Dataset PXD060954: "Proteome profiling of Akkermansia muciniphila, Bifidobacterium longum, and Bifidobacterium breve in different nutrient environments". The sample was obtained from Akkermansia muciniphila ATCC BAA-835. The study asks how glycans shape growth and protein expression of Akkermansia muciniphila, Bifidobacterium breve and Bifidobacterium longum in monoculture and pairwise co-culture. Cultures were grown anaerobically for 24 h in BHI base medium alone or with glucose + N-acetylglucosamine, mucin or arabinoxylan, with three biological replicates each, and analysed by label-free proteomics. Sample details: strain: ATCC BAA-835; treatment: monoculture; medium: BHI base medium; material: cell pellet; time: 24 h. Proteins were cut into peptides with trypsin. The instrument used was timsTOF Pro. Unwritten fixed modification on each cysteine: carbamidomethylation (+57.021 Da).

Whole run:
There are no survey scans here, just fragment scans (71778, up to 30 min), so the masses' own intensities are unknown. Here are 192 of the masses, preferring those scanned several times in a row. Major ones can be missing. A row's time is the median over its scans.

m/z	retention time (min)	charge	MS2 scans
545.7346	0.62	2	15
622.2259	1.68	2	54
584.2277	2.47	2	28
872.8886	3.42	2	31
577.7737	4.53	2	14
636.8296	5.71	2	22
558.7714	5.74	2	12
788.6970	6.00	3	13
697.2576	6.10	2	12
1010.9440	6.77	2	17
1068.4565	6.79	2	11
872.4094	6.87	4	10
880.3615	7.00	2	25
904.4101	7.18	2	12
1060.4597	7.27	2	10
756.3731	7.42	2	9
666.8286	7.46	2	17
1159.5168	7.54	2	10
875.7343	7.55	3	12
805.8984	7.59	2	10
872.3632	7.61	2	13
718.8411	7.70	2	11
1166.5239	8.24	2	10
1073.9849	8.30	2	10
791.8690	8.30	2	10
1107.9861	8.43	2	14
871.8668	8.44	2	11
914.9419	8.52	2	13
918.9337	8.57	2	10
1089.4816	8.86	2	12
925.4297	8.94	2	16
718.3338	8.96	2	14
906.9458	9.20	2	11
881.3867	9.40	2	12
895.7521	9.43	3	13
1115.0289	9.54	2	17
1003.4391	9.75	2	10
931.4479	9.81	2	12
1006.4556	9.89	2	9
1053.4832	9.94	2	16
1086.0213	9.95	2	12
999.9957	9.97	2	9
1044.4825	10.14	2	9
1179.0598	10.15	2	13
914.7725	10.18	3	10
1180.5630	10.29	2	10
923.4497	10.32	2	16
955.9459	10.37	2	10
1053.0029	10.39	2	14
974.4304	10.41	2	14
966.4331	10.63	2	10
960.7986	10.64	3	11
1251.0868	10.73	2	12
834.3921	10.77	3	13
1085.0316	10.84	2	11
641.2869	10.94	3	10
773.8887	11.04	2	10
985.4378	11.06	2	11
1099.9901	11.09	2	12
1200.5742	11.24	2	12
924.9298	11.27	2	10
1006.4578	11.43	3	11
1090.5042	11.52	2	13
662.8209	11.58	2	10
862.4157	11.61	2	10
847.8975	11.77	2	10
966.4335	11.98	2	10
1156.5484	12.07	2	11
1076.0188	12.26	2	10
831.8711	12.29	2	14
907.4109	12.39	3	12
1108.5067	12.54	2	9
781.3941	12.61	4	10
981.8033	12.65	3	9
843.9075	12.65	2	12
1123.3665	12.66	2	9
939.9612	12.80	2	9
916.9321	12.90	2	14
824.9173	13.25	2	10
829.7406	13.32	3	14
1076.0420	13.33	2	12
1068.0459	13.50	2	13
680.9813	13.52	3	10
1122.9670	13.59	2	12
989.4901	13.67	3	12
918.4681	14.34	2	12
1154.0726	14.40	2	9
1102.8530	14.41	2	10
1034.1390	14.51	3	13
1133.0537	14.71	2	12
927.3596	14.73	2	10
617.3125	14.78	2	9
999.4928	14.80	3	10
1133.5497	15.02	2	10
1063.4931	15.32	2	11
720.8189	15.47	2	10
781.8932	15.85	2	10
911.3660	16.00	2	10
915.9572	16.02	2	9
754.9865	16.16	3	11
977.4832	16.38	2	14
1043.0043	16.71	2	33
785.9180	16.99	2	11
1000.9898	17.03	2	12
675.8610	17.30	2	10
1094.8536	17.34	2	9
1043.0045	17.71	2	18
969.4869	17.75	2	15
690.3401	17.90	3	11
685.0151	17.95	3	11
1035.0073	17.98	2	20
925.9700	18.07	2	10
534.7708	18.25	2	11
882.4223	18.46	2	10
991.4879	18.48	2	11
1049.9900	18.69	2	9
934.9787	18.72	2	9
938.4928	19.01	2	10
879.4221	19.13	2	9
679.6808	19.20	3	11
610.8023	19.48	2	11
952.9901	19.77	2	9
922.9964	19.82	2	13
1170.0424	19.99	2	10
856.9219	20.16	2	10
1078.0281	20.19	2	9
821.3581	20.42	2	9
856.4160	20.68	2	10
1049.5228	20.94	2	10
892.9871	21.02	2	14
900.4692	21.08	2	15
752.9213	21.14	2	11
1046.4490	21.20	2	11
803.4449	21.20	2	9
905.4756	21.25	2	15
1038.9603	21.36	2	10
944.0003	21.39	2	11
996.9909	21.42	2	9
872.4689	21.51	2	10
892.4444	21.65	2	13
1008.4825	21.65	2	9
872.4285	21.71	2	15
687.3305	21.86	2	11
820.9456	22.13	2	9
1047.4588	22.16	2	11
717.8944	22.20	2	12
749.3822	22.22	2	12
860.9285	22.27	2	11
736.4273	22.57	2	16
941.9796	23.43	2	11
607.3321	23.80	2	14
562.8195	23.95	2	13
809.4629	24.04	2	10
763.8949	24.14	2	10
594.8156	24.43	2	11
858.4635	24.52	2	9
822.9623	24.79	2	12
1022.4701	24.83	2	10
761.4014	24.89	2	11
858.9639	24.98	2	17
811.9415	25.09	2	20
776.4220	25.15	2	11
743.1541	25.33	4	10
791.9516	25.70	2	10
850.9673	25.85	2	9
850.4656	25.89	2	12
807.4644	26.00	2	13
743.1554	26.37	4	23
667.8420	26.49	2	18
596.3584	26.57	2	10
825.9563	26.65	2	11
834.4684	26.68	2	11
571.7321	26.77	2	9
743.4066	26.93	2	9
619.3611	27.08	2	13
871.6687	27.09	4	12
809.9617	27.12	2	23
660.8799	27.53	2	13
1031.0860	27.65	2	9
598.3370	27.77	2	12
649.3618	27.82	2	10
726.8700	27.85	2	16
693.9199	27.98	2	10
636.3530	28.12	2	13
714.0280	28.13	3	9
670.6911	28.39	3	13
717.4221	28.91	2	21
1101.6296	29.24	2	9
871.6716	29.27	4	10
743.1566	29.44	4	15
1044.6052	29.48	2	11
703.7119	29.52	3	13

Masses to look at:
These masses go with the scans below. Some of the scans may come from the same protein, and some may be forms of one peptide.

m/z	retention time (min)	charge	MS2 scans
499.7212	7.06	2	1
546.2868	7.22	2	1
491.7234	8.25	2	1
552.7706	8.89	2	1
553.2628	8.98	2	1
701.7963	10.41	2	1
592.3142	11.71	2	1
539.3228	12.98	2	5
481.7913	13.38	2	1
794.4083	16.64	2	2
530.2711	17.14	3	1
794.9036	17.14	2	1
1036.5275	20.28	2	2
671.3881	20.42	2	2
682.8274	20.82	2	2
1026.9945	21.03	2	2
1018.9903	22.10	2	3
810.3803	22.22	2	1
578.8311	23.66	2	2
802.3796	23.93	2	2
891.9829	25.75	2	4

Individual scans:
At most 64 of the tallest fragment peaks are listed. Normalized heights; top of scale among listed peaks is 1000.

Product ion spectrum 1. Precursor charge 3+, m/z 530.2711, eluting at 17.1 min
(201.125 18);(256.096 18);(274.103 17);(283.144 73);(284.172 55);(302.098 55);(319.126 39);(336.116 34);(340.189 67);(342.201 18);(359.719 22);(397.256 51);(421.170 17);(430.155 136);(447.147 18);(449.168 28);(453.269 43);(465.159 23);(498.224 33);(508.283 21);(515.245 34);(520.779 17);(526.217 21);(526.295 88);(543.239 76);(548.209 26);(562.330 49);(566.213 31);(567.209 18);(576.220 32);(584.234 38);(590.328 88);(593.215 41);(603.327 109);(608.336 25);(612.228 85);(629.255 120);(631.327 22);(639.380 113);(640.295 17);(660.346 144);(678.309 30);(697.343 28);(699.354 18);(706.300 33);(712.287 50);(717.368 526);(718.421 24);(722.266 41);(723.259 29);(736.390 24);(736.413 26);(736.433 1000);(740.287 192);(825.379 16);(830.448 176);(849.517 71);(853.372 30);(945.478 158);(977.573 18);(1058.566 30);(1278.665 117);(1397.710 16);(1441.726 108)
Peak assignments:
y2: 284.17
y3: 397.26
y4: 526.30
y5: 639.38
y6: 736.43
y7: 849.52
y8: 977.57
y11: 1278.67
y12: 1441.73
b5: 612.23
b6: 740.29
b7: 853.37
y4-H2O: 508.28
y6-H2O: 718.42
y11-NH3++: 631.33
b6-NH3: 723.26
a2: 283.14
a5: 584.23
a6: 712.29
a7: 825.38
int N(+0.98)GE: 302.10
int YN(+0.98)G: 336.12
int N(+0.98)GEQ: 430.16
int IPLE: 453.27
int YN(+0.98)GE: 465.16
int PLELH: 590.33
Best match: FYN(+0.98)GEQIPLELHK (95%)
Protein: Tryptophanase (Amuc_1995, B2UP35)

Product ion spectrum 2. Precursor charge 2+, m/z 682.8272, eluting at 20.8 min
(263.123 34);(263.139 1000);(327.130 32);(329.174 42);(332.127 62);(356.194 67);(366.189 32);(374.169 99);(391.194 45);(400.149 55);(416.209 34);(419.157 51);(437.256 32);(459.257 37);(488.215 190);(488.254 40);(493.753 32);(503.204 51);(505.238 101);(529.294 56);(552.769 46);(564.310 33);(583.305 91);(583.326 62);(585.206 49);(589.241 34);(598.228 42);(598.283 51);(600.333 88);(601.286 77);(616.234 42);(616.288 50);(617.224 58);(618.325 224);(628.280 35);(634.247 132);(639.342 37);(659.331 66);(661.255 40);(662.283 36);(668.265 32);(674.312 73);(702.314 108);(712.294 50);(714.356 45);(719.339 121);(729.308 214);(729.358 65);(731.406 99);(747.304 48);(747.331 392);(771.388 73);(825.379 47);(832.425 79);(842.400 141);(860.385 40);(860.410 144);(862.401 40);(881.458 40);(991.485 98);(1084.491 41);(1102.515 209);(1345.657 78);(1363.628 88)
Peak assignments:
y2: 263.14
y3: 391.19
y5: 505.24
y6: 618.33
y7: 731.41
b3: 332.13
b4: 419.16
b6: 634.25
b7: 747.33
b8: 860.41
b11: 1102.52
y3-NH3: 374.17
y5-NH3: 488.22
b6-H2O: 616.23
b6-NH3: 617.22
b8-H2O: 842.40
a7: 719.34
a8: 832.43
parent-NH3++: 674.31
int IGGQ: 356.19
int STNL: 416.21
Best match: MEASTNLIGGQPF (99%)
Protein: Tryptophanase (Amuc_1995, B2UP35)

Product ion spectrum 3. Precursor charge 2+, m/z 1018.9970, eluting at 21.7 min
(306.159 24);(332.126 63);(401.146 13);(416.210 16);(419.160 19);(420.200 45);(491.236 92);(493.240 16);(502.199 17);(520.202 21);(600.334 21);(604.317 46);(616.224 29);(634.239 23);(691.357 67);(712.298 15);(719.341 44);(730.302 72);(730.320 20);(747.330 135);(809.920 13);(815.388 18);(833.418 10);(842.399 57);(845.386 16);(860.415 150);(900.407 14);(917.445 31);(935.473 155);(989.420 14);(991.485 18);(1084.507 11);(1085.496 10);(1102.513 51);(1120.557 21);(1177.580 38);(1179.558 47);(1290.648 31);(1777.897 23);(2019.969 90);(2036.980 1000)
Against scan 2, this peptide measures about 672.34 Da heavier. Shared peaks include that scan's b3, b4, b6, b7, b8 and b11. Moved by the same mass: scan 2's y2 to 935.47 (y8 here), y5 to 1177.58 (y11 here), y6 to 1290.65 (y12 here).
Peak assignments:
y2: 306.16
y3: 420.20
y4: 491.24
y5: 604.32
y6: 691.36
y8: 935.47
y10: 1120.56
y11: 1177.58
y12: 1290.65
y15++: 809.92
b3: 332.13
b4: 419.16
b5: 520.20
b6: 634.24
b7: 747.33
b8: 860.42
b9: 917.45
b11: 1102.51
b4-H2O: 401.15
b5-H2O: 502.20
b7-NH3: 730.30
b8-H2O: 842.40
b9-NH3: 900.41
b11-H2O: 1084.51
b11-NH3: 1085.50
a7: 719.34
parent: 2036.98
int STNL: 416.21
Best match: MEASTNLIGGQPFSIANMR (99%)
Protein: Tryptophanase (Amuc_1995, B2UP35)

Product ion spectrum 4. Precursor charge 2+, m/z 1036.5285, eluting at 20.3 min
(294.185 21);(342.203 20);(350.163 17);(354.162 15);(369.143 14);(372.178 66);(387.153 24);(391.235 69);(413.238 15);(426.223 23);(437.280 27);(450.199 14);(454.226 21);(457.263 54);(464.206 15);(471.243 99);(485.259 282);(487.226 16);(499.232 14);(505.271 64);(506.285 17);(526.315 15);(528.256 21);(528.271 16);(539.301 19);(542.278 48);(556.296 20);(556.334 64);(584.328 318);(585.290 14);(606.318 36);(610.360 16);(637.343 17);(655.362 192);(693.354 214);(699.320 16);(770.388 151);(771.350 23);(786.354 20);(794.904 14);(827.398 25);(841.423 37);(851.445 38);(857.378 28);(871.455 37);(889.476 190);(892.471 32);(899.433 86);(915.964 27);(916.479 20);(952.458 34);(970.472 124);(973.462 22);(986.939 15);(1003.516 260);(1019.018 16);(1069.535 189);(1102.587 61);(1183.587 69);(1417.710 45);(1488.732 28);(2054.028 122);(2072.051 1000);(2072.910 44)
Peak assignments:
y2: 294.19
y3: 391.24
y4: 505.27
y5: 606.32
y6: 693.35
y8: 889.48
y9: 1003.52
y10: 1102.59
y13: 1417.71
y14: 1488.73
b3: 372.18
b4: 485.26
b5: 584.33
b6: 655.36
b7: 770.39
b8: 899.43
b9: 970.47
b10: 1069.54
b11: 1183.59
y8-H2O: 871.46
b3-H2O: 354.16
b6-H2O: 637.34
b9-H2O: 952.46
a4: 457.26
a5: 556.33
parent: 2072.05
int ELV: 342.20
int ADEA: 387.15
int ELVA: 413.24
int EELV: 471.24
Best match: IEELVADEAVNPVSTNPFK (99%)
Protein: Tryptophanase (Amuc_1995, B2UP35)

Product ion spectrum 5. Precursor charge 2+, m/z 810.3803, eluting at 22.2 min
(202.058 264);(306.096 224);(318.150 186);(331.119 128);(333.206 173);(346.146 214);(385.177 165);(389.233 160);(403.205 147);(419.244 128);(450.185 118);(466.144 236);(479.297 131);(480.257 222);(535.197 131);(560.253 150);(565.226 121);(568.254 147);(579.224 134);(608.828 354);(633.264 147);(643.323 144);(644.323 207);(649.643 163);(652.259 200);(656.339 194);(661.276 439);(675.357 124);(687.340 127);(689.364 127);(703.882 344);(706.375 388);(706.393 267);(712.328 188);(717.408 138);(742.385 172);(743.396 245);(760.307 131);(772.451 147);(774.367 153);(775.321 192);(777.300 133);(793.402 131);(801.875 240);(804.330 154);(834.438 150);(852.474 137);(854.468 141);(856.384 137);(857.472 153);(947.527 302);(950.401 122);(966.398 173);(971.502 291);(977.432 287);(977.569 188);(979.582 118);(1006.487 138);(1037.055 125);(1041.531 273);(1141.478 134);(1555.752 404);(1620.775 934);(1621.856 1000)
Peak assignments:
y4: 480.26
y5: 643.32
y6: 742.39
y9: 1041.53
b4: 466.14
b5: 579.22
b9: 977.43
parent-NH3++: 801.88
Best match: TM(+15.99)CGLADLVYFSAR (90%)
Protein: Tryptophanase (Amuc_1995, B2UP35)

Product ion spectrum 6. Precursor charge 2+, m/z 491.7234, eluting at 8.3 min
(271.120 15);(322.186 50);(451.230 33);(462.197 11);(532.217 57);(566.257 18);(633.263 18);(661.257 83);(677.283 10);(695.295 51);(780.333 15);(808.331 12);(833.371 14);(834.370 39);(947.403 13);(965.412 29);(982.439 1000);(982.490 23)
Peak assignments:
y2: 322.19
y3: 451.23
y4: 566.26
y5: 695.30
b4: 532.22
b5: 661.26
b6: 808.33
y5-H2O: 677.28
y6-NH3: 834.37
b2-NH3: 271.12
a5: 633.26
a6: 780.33
parent: 982.44
Best match: MREDEFR (99%)
Protein: Tryptophanase (Amuc_1995, B2UP35)

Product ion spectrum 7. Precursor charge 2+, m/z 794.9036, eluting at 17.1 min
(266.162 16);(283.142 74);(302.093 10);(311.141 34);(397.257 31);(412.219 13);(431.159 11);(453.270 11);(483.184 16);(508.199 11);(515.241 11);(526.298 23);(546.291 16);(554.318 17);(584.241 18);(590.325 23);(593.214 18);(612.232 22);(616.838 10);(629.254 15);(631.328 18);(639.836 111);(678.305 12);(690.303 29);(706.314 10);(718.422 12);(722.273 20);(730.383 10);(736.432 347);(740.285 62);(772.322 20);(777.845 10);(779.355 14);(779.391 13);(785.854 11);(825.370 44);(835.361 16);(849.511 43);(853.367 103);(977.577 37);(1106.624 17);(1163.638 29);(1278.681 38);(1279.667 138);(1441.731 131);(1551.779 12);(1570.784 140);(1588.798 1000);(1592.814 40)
The same neutral mass as scan 1, at another charge and at about the same time. Recurring here: scan 1's b7, y3, y4, y6, y7, y8, y11 and y12.
Peak assignments:
y3: 397.26
y4: 526.30
y6: 736.43
y7: 849.51
y8: 977.58
y9: 1106.62
y10: 1163.64
y11: 1278.68
y11++: 639.84
y12: 1441.73
b2: 311.14
b4: 483.18
b5: 612.23
b6: 740.29
b7: 853.37
y2-H2O: 266.16
y6-H2O: 718.42
y11-NH3++: 631.33
b6-H2O: 722.27
b7-H2O: 835.36
a2: 283.14
parent: 1588.80
int IPLE: 453.27
int PLELH: 590.33
Best match: FYN(+0.98)GEQIPLELHK (99%)
Protein: Tryptophanase (Amuc_1995, B2UP35)

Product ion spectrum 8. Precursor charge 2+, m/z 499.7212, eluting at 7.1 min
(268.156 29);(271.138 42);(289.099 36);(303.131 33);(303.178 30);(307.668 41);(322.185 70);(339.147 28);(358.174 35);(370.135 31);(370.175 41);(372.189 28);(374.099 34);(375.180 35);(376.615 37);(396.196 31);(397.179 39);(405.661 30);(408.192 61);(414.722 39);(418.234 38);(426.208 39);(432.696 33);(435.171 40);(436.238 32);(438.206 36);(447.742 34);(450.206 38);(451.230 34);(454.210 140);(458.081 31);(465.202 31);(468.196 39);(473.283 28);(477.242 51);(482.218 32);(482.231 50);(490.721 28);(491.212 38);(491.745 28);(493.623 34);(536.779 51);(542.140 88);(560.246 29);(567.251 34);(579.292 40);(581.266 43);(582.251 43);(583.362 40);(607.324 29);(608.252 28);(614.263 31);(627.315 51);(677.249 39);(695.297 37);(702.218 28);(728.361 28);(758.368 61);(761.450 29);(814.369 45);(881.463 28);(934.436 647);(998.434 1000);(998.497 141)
Compared with scan 6, this peptide measures about 16.00 Da heavier. Recurring here: scan 6's y2, y3 and y5. Shifted by that mass: scan 6's b5 to 677.25.
Peak assignments:
y2: 322.19
y3: 451.23
y5: 695.30
y6++: 426.21
b5: 677.25
y5-H2O++: 339.15
parent-H2O++: 490.72
parent-NH3++: 491.21
parent: 998.43
Best match: M(+15.99)REDEFR (90%)
Protein: Tryptophanase (Amuc_1995, B2UP35)

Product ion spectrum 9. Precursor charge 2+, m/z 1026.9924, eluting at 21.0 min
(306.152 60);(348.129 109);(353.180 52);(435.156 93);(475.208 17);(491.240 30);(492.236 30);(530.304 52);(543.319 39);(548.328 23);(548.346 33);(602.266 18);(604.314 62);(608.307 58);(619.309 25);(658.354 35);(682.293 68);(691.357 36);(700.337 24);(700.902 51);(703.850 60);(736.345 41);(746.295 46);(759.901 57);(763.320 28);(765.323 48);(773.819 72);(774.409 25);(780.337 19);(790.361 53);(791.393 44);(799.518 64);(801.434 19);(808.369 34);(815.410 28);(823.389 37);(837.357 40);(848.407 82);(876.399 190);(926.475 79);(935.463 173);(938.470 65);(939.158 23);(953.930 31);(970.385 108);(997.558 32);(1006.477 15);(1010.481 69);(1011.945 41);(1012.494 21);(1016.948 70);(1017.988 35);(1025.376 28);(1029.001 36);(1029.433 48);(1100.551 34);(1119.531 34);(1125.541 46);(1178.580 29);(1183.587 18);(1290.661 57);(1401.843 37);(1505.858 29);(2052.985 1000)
Compared with scan 3, the neutral mass is about 15.99 Da heavier. The peaks in common include that scan's y4, y5, y6, y8 and y12. Shifted by that mass: that scan's b4 to 435.16, b7 to 763.32, b8 to 876.40.
Peak assignments:
y4: 491.24
y5: 604.31
y6: 691.36
y8: 935.46
y12: 1290.66
b3: 348.13
b4: 435.16
b7: 763.32
b8: 876.40
b7-NH3: 746.30
parent-H2O++: 1017.99
parent: 2052.99
Best match: M(+15.99)EASTNLIGGQPFSIANMR (90%)
Protein: Tryptophanase (Amuc_1995, B2UP35)

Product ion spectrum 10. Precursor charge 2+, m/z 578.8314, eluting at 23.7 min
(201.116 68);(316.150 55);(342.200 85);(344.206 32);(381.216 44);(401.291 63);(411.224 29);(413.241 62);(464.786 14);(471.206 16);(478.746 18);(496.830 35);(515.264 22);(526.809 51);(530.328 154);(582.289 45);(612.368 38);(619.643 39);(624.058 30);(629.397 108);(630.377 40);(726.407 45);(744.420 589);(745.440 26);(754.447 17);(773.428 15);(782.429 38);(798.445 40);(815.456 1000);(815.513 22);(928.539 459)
Peak assignments:
y3: 401.29
y4: 530.33
y5: 629.40
y6: 744.42
y7: 815.46
y8: 928.54
y8++: 464.79
b3: 342.20
b4: 413.24
y5-NH3: 612.37
y6-H2O: 726.41
y7-NH3: 798.45
Best match: DILADVELLR (99%)
Protein: Tryptophanase (Amuc_1995, B2UP35)

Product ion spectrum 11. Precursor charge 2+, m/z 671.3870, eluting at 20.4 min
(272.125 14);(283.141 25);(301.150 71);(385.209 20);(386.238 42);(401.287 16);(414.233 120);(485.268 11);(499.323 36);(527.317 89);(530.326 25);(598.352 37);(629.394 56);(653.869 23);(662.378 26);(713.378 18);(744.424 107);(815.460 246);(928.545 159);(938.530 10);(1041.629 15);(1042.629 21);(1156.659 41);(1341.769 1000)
Against scan 10, the neutral mass is about 185.11 Da heavier. Recurring here: that scan's y3, y4, y5, y6, y7 and y8. Moved by the same mass: that scan's b3 to 527.32 (b5 here), b4 to 598.35 (b6 here).
Peak assignments:
y3: 401.29
y4: 530.33
y5: 629.39
y6: 744.42
y7: 815.46
y8: 928.55
y9: 1041.63
y10: 1156.66
b3: 301.15
b4: 414.23
b5: 527.32
b6: 598.35
b7: 713.38
b3-H2O: 283.14
a4: 386.24
a5: 499.32
parent-H2O++: 662.38
parent: 1341.77
Best match: GKDILADVELLR (99%)
Protein: Tryptophanase (Amuc_1995, B2UP35)

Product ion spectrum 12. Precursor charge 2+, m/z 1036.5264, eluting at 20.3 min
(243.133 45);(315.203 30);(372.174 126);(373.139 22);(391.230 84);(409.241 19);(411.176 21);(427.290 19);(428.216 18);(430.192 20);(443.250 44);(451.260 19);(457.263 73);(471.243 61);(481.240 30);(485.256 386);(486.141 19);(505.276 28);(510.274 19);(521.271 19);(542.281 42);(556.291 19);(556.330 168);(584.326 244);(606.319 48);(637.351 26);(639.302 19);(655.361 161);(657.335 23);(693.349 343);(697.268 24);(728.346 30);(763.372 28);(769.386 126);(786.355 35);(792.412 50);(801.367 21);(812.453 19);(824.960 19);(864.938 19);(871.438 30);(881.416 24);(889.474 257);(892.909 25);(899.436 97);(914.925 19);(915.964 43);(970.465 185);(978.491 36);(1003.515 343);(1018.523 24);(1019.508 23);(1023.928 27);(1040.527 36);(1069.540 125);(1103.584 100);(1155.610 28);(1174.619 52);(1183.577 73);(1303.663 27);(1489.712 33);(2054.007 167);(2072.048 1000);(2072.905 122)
The same precursor as scan 4 and at about the same time. Recurring here: that scan's b10, b11, y3, y4, y5, y6, y8 and y9.
Peak assignments:
y3: 391.23
y4: 505.28
y5: 606.32
y6: 693.35
y7: 792.41
y8: 889.47
y9: 1003.52
b2: 243.13
b3: 372.17
b4: 485.26
b5: 584.33
b6: 655.36
b8: 899.44
b9: 970.47
b10: 1069.54
b11: 1183.58
y11-H2O: 1155.61
b6-H2O: 637.35
b8-H2O: 881.42
a4: 457.26
a5: 556.33
a8: 871.44
parent: 2072.05
int EELV: 471.24
Best match: IEELVADEAVNPVSTNPFK (99%)
Protein: Tryptophanase (Amuc_1995, B2UP35)

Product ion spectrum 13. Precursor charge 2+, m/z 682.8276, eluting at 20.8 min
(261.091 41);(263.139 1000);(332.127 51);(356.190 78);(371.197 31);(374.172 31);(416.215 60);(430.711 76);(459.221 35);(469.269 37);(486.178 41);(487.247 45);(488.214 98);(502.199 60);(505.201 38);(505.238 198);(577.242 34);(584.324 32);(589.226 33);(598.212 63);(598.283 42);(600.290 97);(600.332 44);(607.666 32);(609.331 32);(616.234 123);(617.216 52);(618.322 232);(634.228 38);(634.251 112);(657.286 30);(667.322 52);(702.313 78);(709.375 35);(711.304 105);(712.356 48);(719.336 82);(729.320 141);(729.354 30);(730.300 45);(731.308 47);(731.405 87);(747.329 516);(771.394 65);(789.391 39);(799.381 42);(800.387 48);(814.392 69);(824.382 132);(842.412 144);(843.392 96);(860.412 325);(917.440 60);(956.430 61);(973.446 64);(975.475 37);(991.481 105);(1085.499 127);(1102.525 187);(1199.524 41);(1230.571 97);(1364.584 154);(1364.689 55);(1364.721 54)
Same precursor as scan 2 and at about the same time. The peaks in common include that scan's b6, b7, b8, b11, y2, y5, y6 and y7.
Peak assignments:
y2: 263.14
y5: 505.24
y6: 618.32
y7: 731.41
b2: 261.09
b3: 332.13
b6: 634.25
b7: 747.33
b8: 860.41
b9: 917.44
b11: 1102.53
y3-NH3: 374.17
y5-NH3: 488.21
b5-H2O: 502.20
b6-H2O: 616.23
b6-NH3: 617.22
b7-H2O: 729.32
b7-NH3: 730.30
b8-H2O: 842.41
b8-NH3: 843.39
b11-NH3: 1085.50
a7: 719.34
int IGGQ: 356.19
int STNL: 416.22
Best match: MEASTNLIGGQPF (99%)
Protein: Tryptophanase (Amuc_1995, B2UP35)

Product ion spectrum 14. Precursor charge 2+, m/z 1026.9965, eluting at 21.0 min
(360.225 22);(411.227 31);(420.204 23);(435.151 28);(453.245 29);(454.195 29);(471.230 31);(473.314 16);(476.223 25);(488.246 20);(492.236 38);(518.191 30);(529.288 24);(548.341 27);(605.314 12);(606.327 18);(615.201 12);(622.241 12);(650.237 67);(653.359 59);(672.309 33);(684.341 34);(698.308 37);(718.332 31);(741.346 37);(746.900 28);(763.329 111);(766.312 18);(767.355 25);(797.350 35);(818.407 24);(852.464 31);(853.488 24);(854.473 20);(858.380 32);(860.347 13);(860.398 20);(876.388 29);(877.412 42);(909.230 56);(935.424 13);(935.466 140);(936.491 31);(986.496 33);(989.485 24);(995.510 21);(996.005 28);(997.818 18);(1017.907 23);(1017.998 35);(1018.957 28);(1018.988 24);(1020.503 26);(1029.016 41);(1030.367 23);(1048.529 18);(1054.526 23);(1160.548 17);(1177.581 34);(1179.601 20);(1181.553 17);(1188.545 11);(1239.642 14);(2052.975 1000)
Same precursor as scan 9 and at about the same time. Recurring here: that scan's b4, b7 and y8.
Peak assignments:
y3: 420.20
y8: 935.47
y11: 1177.58
b4: 435.15
b6: 650.24
b7: 763.33
y11-NH3: 1160.55
b5-H2O: 518.19
parent-H2O++: 1018.00
parent: 2052.98
Best match: M(+15.99)EASTNLIGGQPFSIANMR (90%)
Protein: Tryptophanase (Amuc_1995, B2UP35)

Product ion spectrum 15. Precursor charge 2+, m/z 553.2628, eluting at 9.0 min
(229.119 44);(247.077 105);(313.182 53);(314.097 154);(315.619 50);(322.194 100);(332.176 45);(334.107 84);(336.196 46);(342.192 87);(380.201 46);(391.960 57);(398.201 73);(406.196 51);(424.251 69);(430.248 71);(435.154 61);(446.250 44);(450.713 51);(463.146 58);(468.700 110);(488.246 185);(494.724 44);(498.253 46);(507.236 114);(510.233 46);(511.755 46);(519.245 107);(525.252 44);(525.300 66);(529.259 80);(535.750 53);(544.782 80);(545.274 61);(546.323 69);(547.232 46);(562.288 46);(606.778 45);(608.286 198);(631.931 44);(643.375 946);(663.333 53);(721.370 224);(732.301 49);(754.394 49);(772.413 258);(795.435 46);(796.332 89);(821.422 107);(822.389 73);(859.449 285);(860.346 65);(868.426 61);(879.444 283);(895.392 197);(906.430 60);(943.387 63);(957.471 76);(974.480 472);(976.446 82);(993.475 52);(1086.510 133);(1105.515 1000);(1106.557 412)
Peak assignments:
y5: 546.32
y6: 643.38
y6++: 322.19
y7: 772.41
y8: 859.45
y9: 974.48
b2: 247.08
b3: 334.11
b4: 463.15
b8: 860.35
y6-H2O++: 313.18
a4: 435.15
parent: 1105.52
int PSNV: 398.20
Best match: MN(+0.98)SEPSNVVK (99%)
Protein: Tryptophanase (Amuc_1995, B2UP35)

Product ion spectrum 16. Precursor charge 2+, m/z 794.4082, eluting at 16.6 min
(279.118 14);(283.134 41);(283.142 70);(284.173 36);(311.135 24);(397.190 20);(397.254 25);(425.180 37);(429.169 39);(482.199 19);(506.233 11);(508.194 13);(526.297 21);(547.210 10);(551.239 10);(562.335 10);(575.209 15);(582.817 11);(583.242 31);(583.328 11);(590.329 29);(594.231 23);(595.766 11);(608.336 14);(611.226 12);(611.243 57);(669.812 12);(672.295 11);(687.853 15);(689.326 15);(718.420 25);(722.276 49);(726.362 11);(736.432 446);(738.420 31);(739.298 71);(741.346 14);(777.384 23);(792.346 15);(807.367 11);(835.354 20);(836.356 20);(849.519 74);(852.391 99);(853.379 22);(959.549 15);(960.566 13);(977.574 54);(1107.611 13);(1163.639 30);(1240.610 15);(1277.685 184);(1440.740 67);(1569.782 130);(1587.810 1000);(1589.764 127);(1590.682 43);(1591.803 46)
Relative to scan 1, the neutral mass is about 0.99 Da lighter. Recurring here: scan 1's y2, y3, y4, y6, y7 and y8. Moved by the same mass: scan 1's b5 to 611.24, b6 to 739.30, b7 to 852.39, y11 to 1277.69, y12 to 1440.74.
Peak assignments:
y2: 284.17
y3: 397.25
y4: 526.30
y6: 736.43
y7: 849.52
y8: 977.57
y10: 1163.64
y11: 1277.69
y12: 1440.74
b2: 311.14
b3: 425.18
b4: 482.20
b5: 611.24
b6: 739.30
b7: 852.39
y6-H2O: 718.42
b6-NH3: 722.28
b7-NH3: 835.35
a2: 283.14
a3: 397.19
parent: 1587.81
int NGEQ: 429.17
int PLELH: 590.33
b7-NH3 isotope: 836.36
Best match: FYNGEQIPLELHK (99%)
Protein: Tryptophanase (Amuc_1995, B2UP35)

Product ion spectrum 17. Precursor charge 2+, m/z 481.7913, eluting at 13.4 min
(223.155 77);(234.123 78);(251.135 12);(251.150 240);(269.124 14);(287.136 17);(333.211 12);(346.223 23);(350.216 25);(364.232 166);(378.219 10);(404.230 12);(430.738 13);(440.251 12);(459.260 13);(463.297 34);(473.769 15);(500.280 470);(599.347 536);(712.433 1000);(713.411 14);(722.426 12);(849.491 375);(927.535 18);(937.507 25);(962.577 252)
Peak assignments:
y4: 500.28
y5: 599.35
y6: 712.43
y7: 849.49
b2: 251.15
b3: 364.23
b4: 463.30
y2-NH3: 287.14
b3-H2O: 346.22
a2: 223.16
parent: 962.58
int HLV: 350.22
Best match: LHLVPVER (99%)
Protein: Tryptophanase (Amuc_1995, B2UP35)

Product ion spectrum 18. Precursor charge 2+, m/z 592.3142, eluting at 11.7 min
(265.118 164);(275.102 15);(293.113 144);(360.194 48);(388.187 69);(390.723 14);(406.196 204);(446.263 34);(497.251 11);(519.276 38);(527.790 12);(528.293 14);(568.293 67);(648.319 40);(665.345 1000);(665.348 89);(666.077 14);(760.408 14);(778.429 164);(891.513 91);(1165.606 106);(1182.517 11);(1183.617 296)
Peak assignments:
y3: 360.19
y4: 497.25
y5: 568.29
y6: 665.35
y7: 778.43
y8: 891.51
y8++: 446.26
y9++: 527.79
b2: 293.11
b3: 406.20
b4: 519.28
y6-NH3: 648.32
b2-H2O: 275.10
b3-H2O: 388.19
a2: 265.12
parent: 1183.62
y9++ isotope: 528.29
Best match: EYLLPAHQGR (99%)
Protein: Tryptophanase (Amuc_1995, B2UP35)

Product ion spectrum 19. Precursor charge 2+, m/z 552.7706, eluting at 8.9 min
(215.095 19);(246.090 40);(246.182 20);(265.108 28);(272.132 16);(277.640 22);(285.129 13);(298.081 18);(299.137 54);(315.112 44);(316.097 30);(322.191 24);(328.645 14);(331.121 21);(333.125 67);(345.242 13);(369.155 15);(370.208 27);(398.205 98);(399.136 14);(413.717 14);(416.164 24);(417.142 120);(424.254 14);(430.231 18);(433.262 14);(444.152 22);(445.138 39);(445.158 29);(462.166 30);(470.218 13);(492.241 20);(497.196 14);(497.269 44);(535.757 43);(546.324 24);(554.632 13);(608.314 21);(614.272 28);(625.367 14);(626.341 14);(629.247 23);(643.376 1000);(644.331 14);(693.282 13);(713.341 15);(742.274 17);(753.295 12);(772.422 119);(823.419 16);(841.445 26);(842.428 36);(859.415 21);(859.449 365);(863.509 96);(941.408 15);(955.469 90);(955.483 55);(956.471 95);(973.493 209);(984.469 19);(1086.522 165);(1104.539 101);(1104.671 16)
Relative to scan 15, this peptide measures about 0.98 Da lighter. Shared peaks include scan 15's y5, y6, y6++, y7 and y8. Moved by the same mass: scan 15's b2 to 246.09, b3 to 333.13, b4 to 462.17, y9 to 973.49.
Peak assignments:
y2: 246.18
y5: 546.32
y6: 643.38
y6++: 322.19
y7: 772.42
y8: 859.45
y8++: 430.23
y9: 973.49
b2: 246.09
b3: 333.13
b4: 462.17
y6-H2O: 625.37
y8-H2O: 841.45
y8-NH3: 842.43
y9-H2O: 955.48
y9-NH3: 956.47
b3-H2O: 315.11
b3-NH3: 316.10
b4-H2O: 444.15
b4-NH3: 445.14
b7-H2O: 742.27
b9-NH3: 941.41
parent: 1104.54
int PSN: 299.14
int PSNV: 398.21
int PSNVV: 497.27
Best match: MNSEPSNVVK (99%)
Protein: Tryptophanase (Amuc_1995, B2UP35)

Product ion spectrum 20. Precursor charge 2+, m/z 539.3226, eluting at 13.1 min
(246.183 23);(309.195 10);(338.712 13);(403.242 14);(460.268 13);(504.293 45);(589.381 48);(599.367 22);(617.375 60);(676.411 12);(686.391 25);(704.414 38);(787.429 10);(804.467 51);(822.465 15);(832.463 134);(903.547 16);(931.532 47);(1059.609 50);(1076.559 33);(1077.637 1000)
Peak assignments:
y2: 246.18
y7: 822.47
b3: 403.24
b4: 504.29
b5: 617.38
b5++: 309.20
b6: 704.41
b7: 832.46
b8: 931.53
y7-H2O: 804.47
y8-H2O: 903.55
b5-H2O: 599.37
b6-H2O: 686.39
a5: 589.38
a6: 676.41
parent: 1077.64
Best match: RVFTLSQVK (99%)
Protein: Tryptophanase (Amuc_1995, B2UP35)

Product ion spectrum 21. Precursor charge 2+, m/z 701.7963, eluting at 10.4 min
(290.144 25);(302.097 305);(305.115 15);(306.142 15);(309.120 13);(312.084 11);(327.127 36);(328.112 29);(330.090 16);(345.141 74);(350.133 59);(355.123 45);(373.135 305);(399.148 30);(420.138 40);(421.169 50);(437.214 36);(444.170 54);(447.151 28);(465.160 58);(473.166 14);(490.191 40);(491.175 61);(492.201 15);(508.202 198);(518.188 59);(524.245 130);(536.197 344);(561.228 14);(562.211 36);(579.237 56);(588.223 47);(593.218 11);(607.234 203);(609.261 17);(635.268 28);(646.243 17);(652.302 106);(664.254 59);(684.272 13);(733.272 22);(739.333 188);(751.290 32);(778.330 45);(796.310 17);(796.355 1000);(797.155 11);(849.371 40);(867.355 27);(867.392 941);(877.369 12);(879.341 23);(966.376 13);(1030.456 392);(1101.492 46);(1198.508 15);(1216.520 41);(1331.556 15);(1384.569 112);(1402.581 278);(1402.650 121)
Peak assignments:
y2: 290.14
y3: 437.21
y4: 524.25
y5: 652.30
y6: 739.33
y7: 796.36
y8: 867.39
y9: 1030.46
y10: 1101.49
y11: 1216.52
y12: 1331.56
b3: 302.10
b4: 373.14
b5: 536.20
b6: 607.23
b7: 664.25
b8: 751.29
b9: 879.34
b10: 966.38
y11-H2O: 1198.51
b4-H2O: 355.12
b5-H2O: 518.19
b7-H2O: 646.24
b8-H2O: 733.27
a4: 345.14
a5: 508.20
a6: 579.24
parent: 1402.58
int AYA: 306.14
int DAY: 350.13
int DAYA: 421.17
int DDAY: 465.16
Best match: ADDAYAGSQSFDR (99%)
Protein: Tryptophanase (Amuc_1995, B2UP35)

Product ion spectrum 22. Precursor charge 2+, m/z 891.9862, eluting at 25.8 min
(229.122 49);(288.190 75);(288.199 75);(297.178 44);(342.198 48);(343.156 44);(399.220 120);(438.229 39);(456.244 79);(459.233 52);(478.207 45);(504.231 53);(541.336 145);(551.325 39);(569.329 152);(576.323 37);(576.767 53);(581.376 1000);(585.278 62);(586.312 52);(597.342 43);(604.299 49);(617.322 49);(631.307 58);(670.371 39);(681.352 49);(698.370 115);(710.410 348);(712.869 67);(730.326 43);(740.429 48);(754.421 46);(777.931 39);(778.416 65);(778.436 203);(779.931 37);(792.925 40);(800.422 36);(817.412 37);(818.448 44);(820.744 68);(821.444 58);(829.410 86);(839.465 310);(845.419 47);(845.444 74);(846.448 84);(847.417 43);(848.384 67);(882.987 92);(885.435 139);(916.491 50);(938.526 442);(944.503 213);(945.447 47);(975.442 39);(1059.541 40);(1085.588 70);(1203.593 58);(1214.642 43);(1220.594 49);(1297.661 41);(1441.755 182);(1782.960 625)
Peak assignments:
y2: 288.20
y5: 581.38
y6: 710.41
y7: 839.47
y8: 938.53
y9: 1085.59
y10: 1214.64
y13: 1441.76
y14++: 777.93
b2: 229.12
b3: 342.20
b4: 399.22
b5: 456.24
b6: 569.33
b7: 698.37
b8: 845.44
b9: 944.50
y7-H2O: 821.44
y13-NH3++: 712.87
b5-H2O: 438.23
b6-H2O: 551.33
a6: 541.34
a7: 670.37
parent-H2O++: 882.99
parent: 1782.96
Best match: DLIGGLEFVEEPPVLR (99%)
Protein: Tryptophanase (Amuc_1995, B2UP35)

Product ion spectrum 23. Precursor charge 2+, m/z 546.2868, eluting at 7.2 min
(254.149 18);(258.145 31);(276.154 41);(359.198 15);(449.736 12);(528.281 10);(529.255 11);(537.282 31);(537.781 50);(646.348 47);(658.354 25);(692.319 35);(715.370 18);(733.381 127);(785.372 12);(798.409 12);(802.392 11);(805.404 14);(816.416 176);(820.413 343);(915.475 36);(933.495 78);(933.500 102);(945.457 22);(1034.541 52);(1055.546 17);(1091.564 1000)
Peak assignments:
y2: 276.15
y5: 646.35
y6: 733.38
y7: 820.41
y8: 933.50
y9: 1034.54
b4: 359.20
b8: 816.42
b9: 945.46
y2-H2O: 258.15
y6-H2O: 715.37
y7-H2O: 802.39
y8-H2O: 915.48
b3-H2O: 254.15
b8-H2O: 798.41
parent-H2O++: 537.28
parent-NH3++: 537.78
parent: 1091.56
Best match: GTLSSVRDEK (99%)
Protein: Tryptophanase (Amuc_1995, B2UP35)

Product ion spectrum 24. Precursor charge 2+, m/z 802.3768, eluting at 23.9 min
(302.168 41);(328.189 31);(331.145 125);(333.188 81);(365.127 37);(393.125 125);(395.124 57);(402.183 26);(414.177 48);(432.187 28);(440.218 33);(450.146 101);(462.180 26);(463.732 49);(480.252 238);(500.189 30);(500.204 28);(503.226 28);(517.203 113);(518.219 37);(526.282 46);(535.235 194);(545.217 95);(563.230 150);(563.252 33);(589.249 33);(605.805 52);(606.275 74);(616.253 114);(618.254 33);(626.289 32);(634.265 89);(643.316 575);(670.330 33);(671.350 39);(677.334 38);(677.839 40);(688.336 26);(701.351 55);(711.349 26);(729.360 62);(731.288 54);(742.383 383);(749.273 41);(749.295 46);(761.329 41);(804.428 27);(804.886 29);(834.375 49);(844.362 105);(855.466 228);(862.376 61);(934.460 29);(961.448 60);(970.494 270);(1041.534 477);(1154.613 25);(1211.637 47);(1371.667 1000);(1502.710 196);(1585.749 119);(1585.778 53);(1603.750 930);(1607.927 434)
Compared with scan 5, the neutral mass is about 16.01 Da lighter. Shared peaks include scan 5's y4, y5, y6 and y9. Shifted by that mass: scan 5's b4 to 450.15, b5 to 563.23.
Peak assignments:
y3: 333.19
y4: 480.25
y5: 643.32
y6: 742.38
y7: 855.47
y8: 970.49
y9: 1041.53
y10: 1154.61
y11: 1211.64
y12: 1371.67
y13: 1502.71
b3: 393.13
b4: 450.15
b5: 563.23
b6: 634.27
b7: 749.30
b8: 862.38
b9: 961.45
y5-NH3: 626.29
y12-H2O++: 677.33
b5-H2O: 545.22
b6-H2O: 616.25
b7-H2O: 731.29
b8-H2O: 844.36
a3: 365.13
a5: 535.24
a6: 606.28
parent: 1603.75
int MCGL: 462.18
y12-H2O++ isotope: 677.84
Best match: TMCGLADLVYFSAR (90%)
Protein: Tryptophanase (Amuc_1995, B2UP35)

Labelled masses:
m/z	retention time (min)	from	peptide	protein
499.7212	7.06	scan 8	M(+15.99)REDEFR	Tryptophanase (B2UP35)
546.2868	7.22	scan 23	GTLSSVRDEK	Tryptophanase (B2UP35)
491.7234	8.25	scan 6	MREDEFR	Tryptophanase (B2UP35)
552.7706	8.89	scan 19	MNSEPSNVVK	Tryptophanase (B2UP35)
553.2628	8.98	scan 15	MN(+0.98)SEPSNVVK	Tryptophanase (B2UP35)
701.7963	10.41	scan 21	ADDAYAGSQSFDR	Tryptophanase (B2UP35)
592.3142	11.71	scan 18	EYLLPAHQGR	Tryptophanase (B2UP35)
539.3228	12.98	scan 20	RVFTLSQVK	Tryptophanase (B2UP35)
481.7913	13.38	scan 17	LHLVPVER	Tryptophanase (B2UP35)
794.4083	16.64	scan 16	FYNGEQIPLELHK	Tryptophanase (B2UP35)
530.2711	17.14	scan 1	FYN(+0.98)GEQIPLELHK	Tryptophanase (B2UP35)
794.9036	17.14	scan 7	FYN(+0.98)GEQIPLELHK	Tryptophanase (B2UP35)
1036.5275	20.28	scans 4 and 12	IEELVADEAVNPVSTNPFK	Tryptophanase (B2UP35)
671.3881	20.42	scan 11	GKDILADVELLR	Tryptophanase (B2UP35)
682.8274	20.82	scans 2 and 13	MEASTNLIGGQPF	Tryptophanase (B2UP35)
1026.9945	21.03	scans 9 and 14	M(+15.99)EASTNLIGGQPFSIANMR	Tryptophanase (B2UP35)
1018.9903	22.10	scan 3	MEASTNLIGGQPFSIANMR	Tryptophanase (B2UP35)
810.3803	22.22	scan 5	TM(+15.99)CGLADLVYFSAR	Tryptophanase (B2UP35)
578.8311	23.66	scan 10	DILADVELLR	Tryptophanase (B2UP35)
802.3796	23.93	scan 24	TMCGLADLVYFSAR	Tryptophanase (B2UP35)
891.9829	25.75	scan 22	DLIGGLEFVEEPPVLR	Tryptophanase (B2UP35)

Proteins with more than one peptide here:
- Scans 1, 2, 3, 4, 5, 6, 7, 8, 9, 10, 11, 12, 13, 14, 15, 16, 17, 18, 19, 20, 21, 22, 23 and 24: 15 peptides of Tryptophanase (Amuc_1995, B2UP35). These scans cover residues 1-23, 30-37, 81-93, 105-114, 151-169, 194-212, 241-247, 257-270, 395-416, 422-430 and 444-459 of its 487 residues.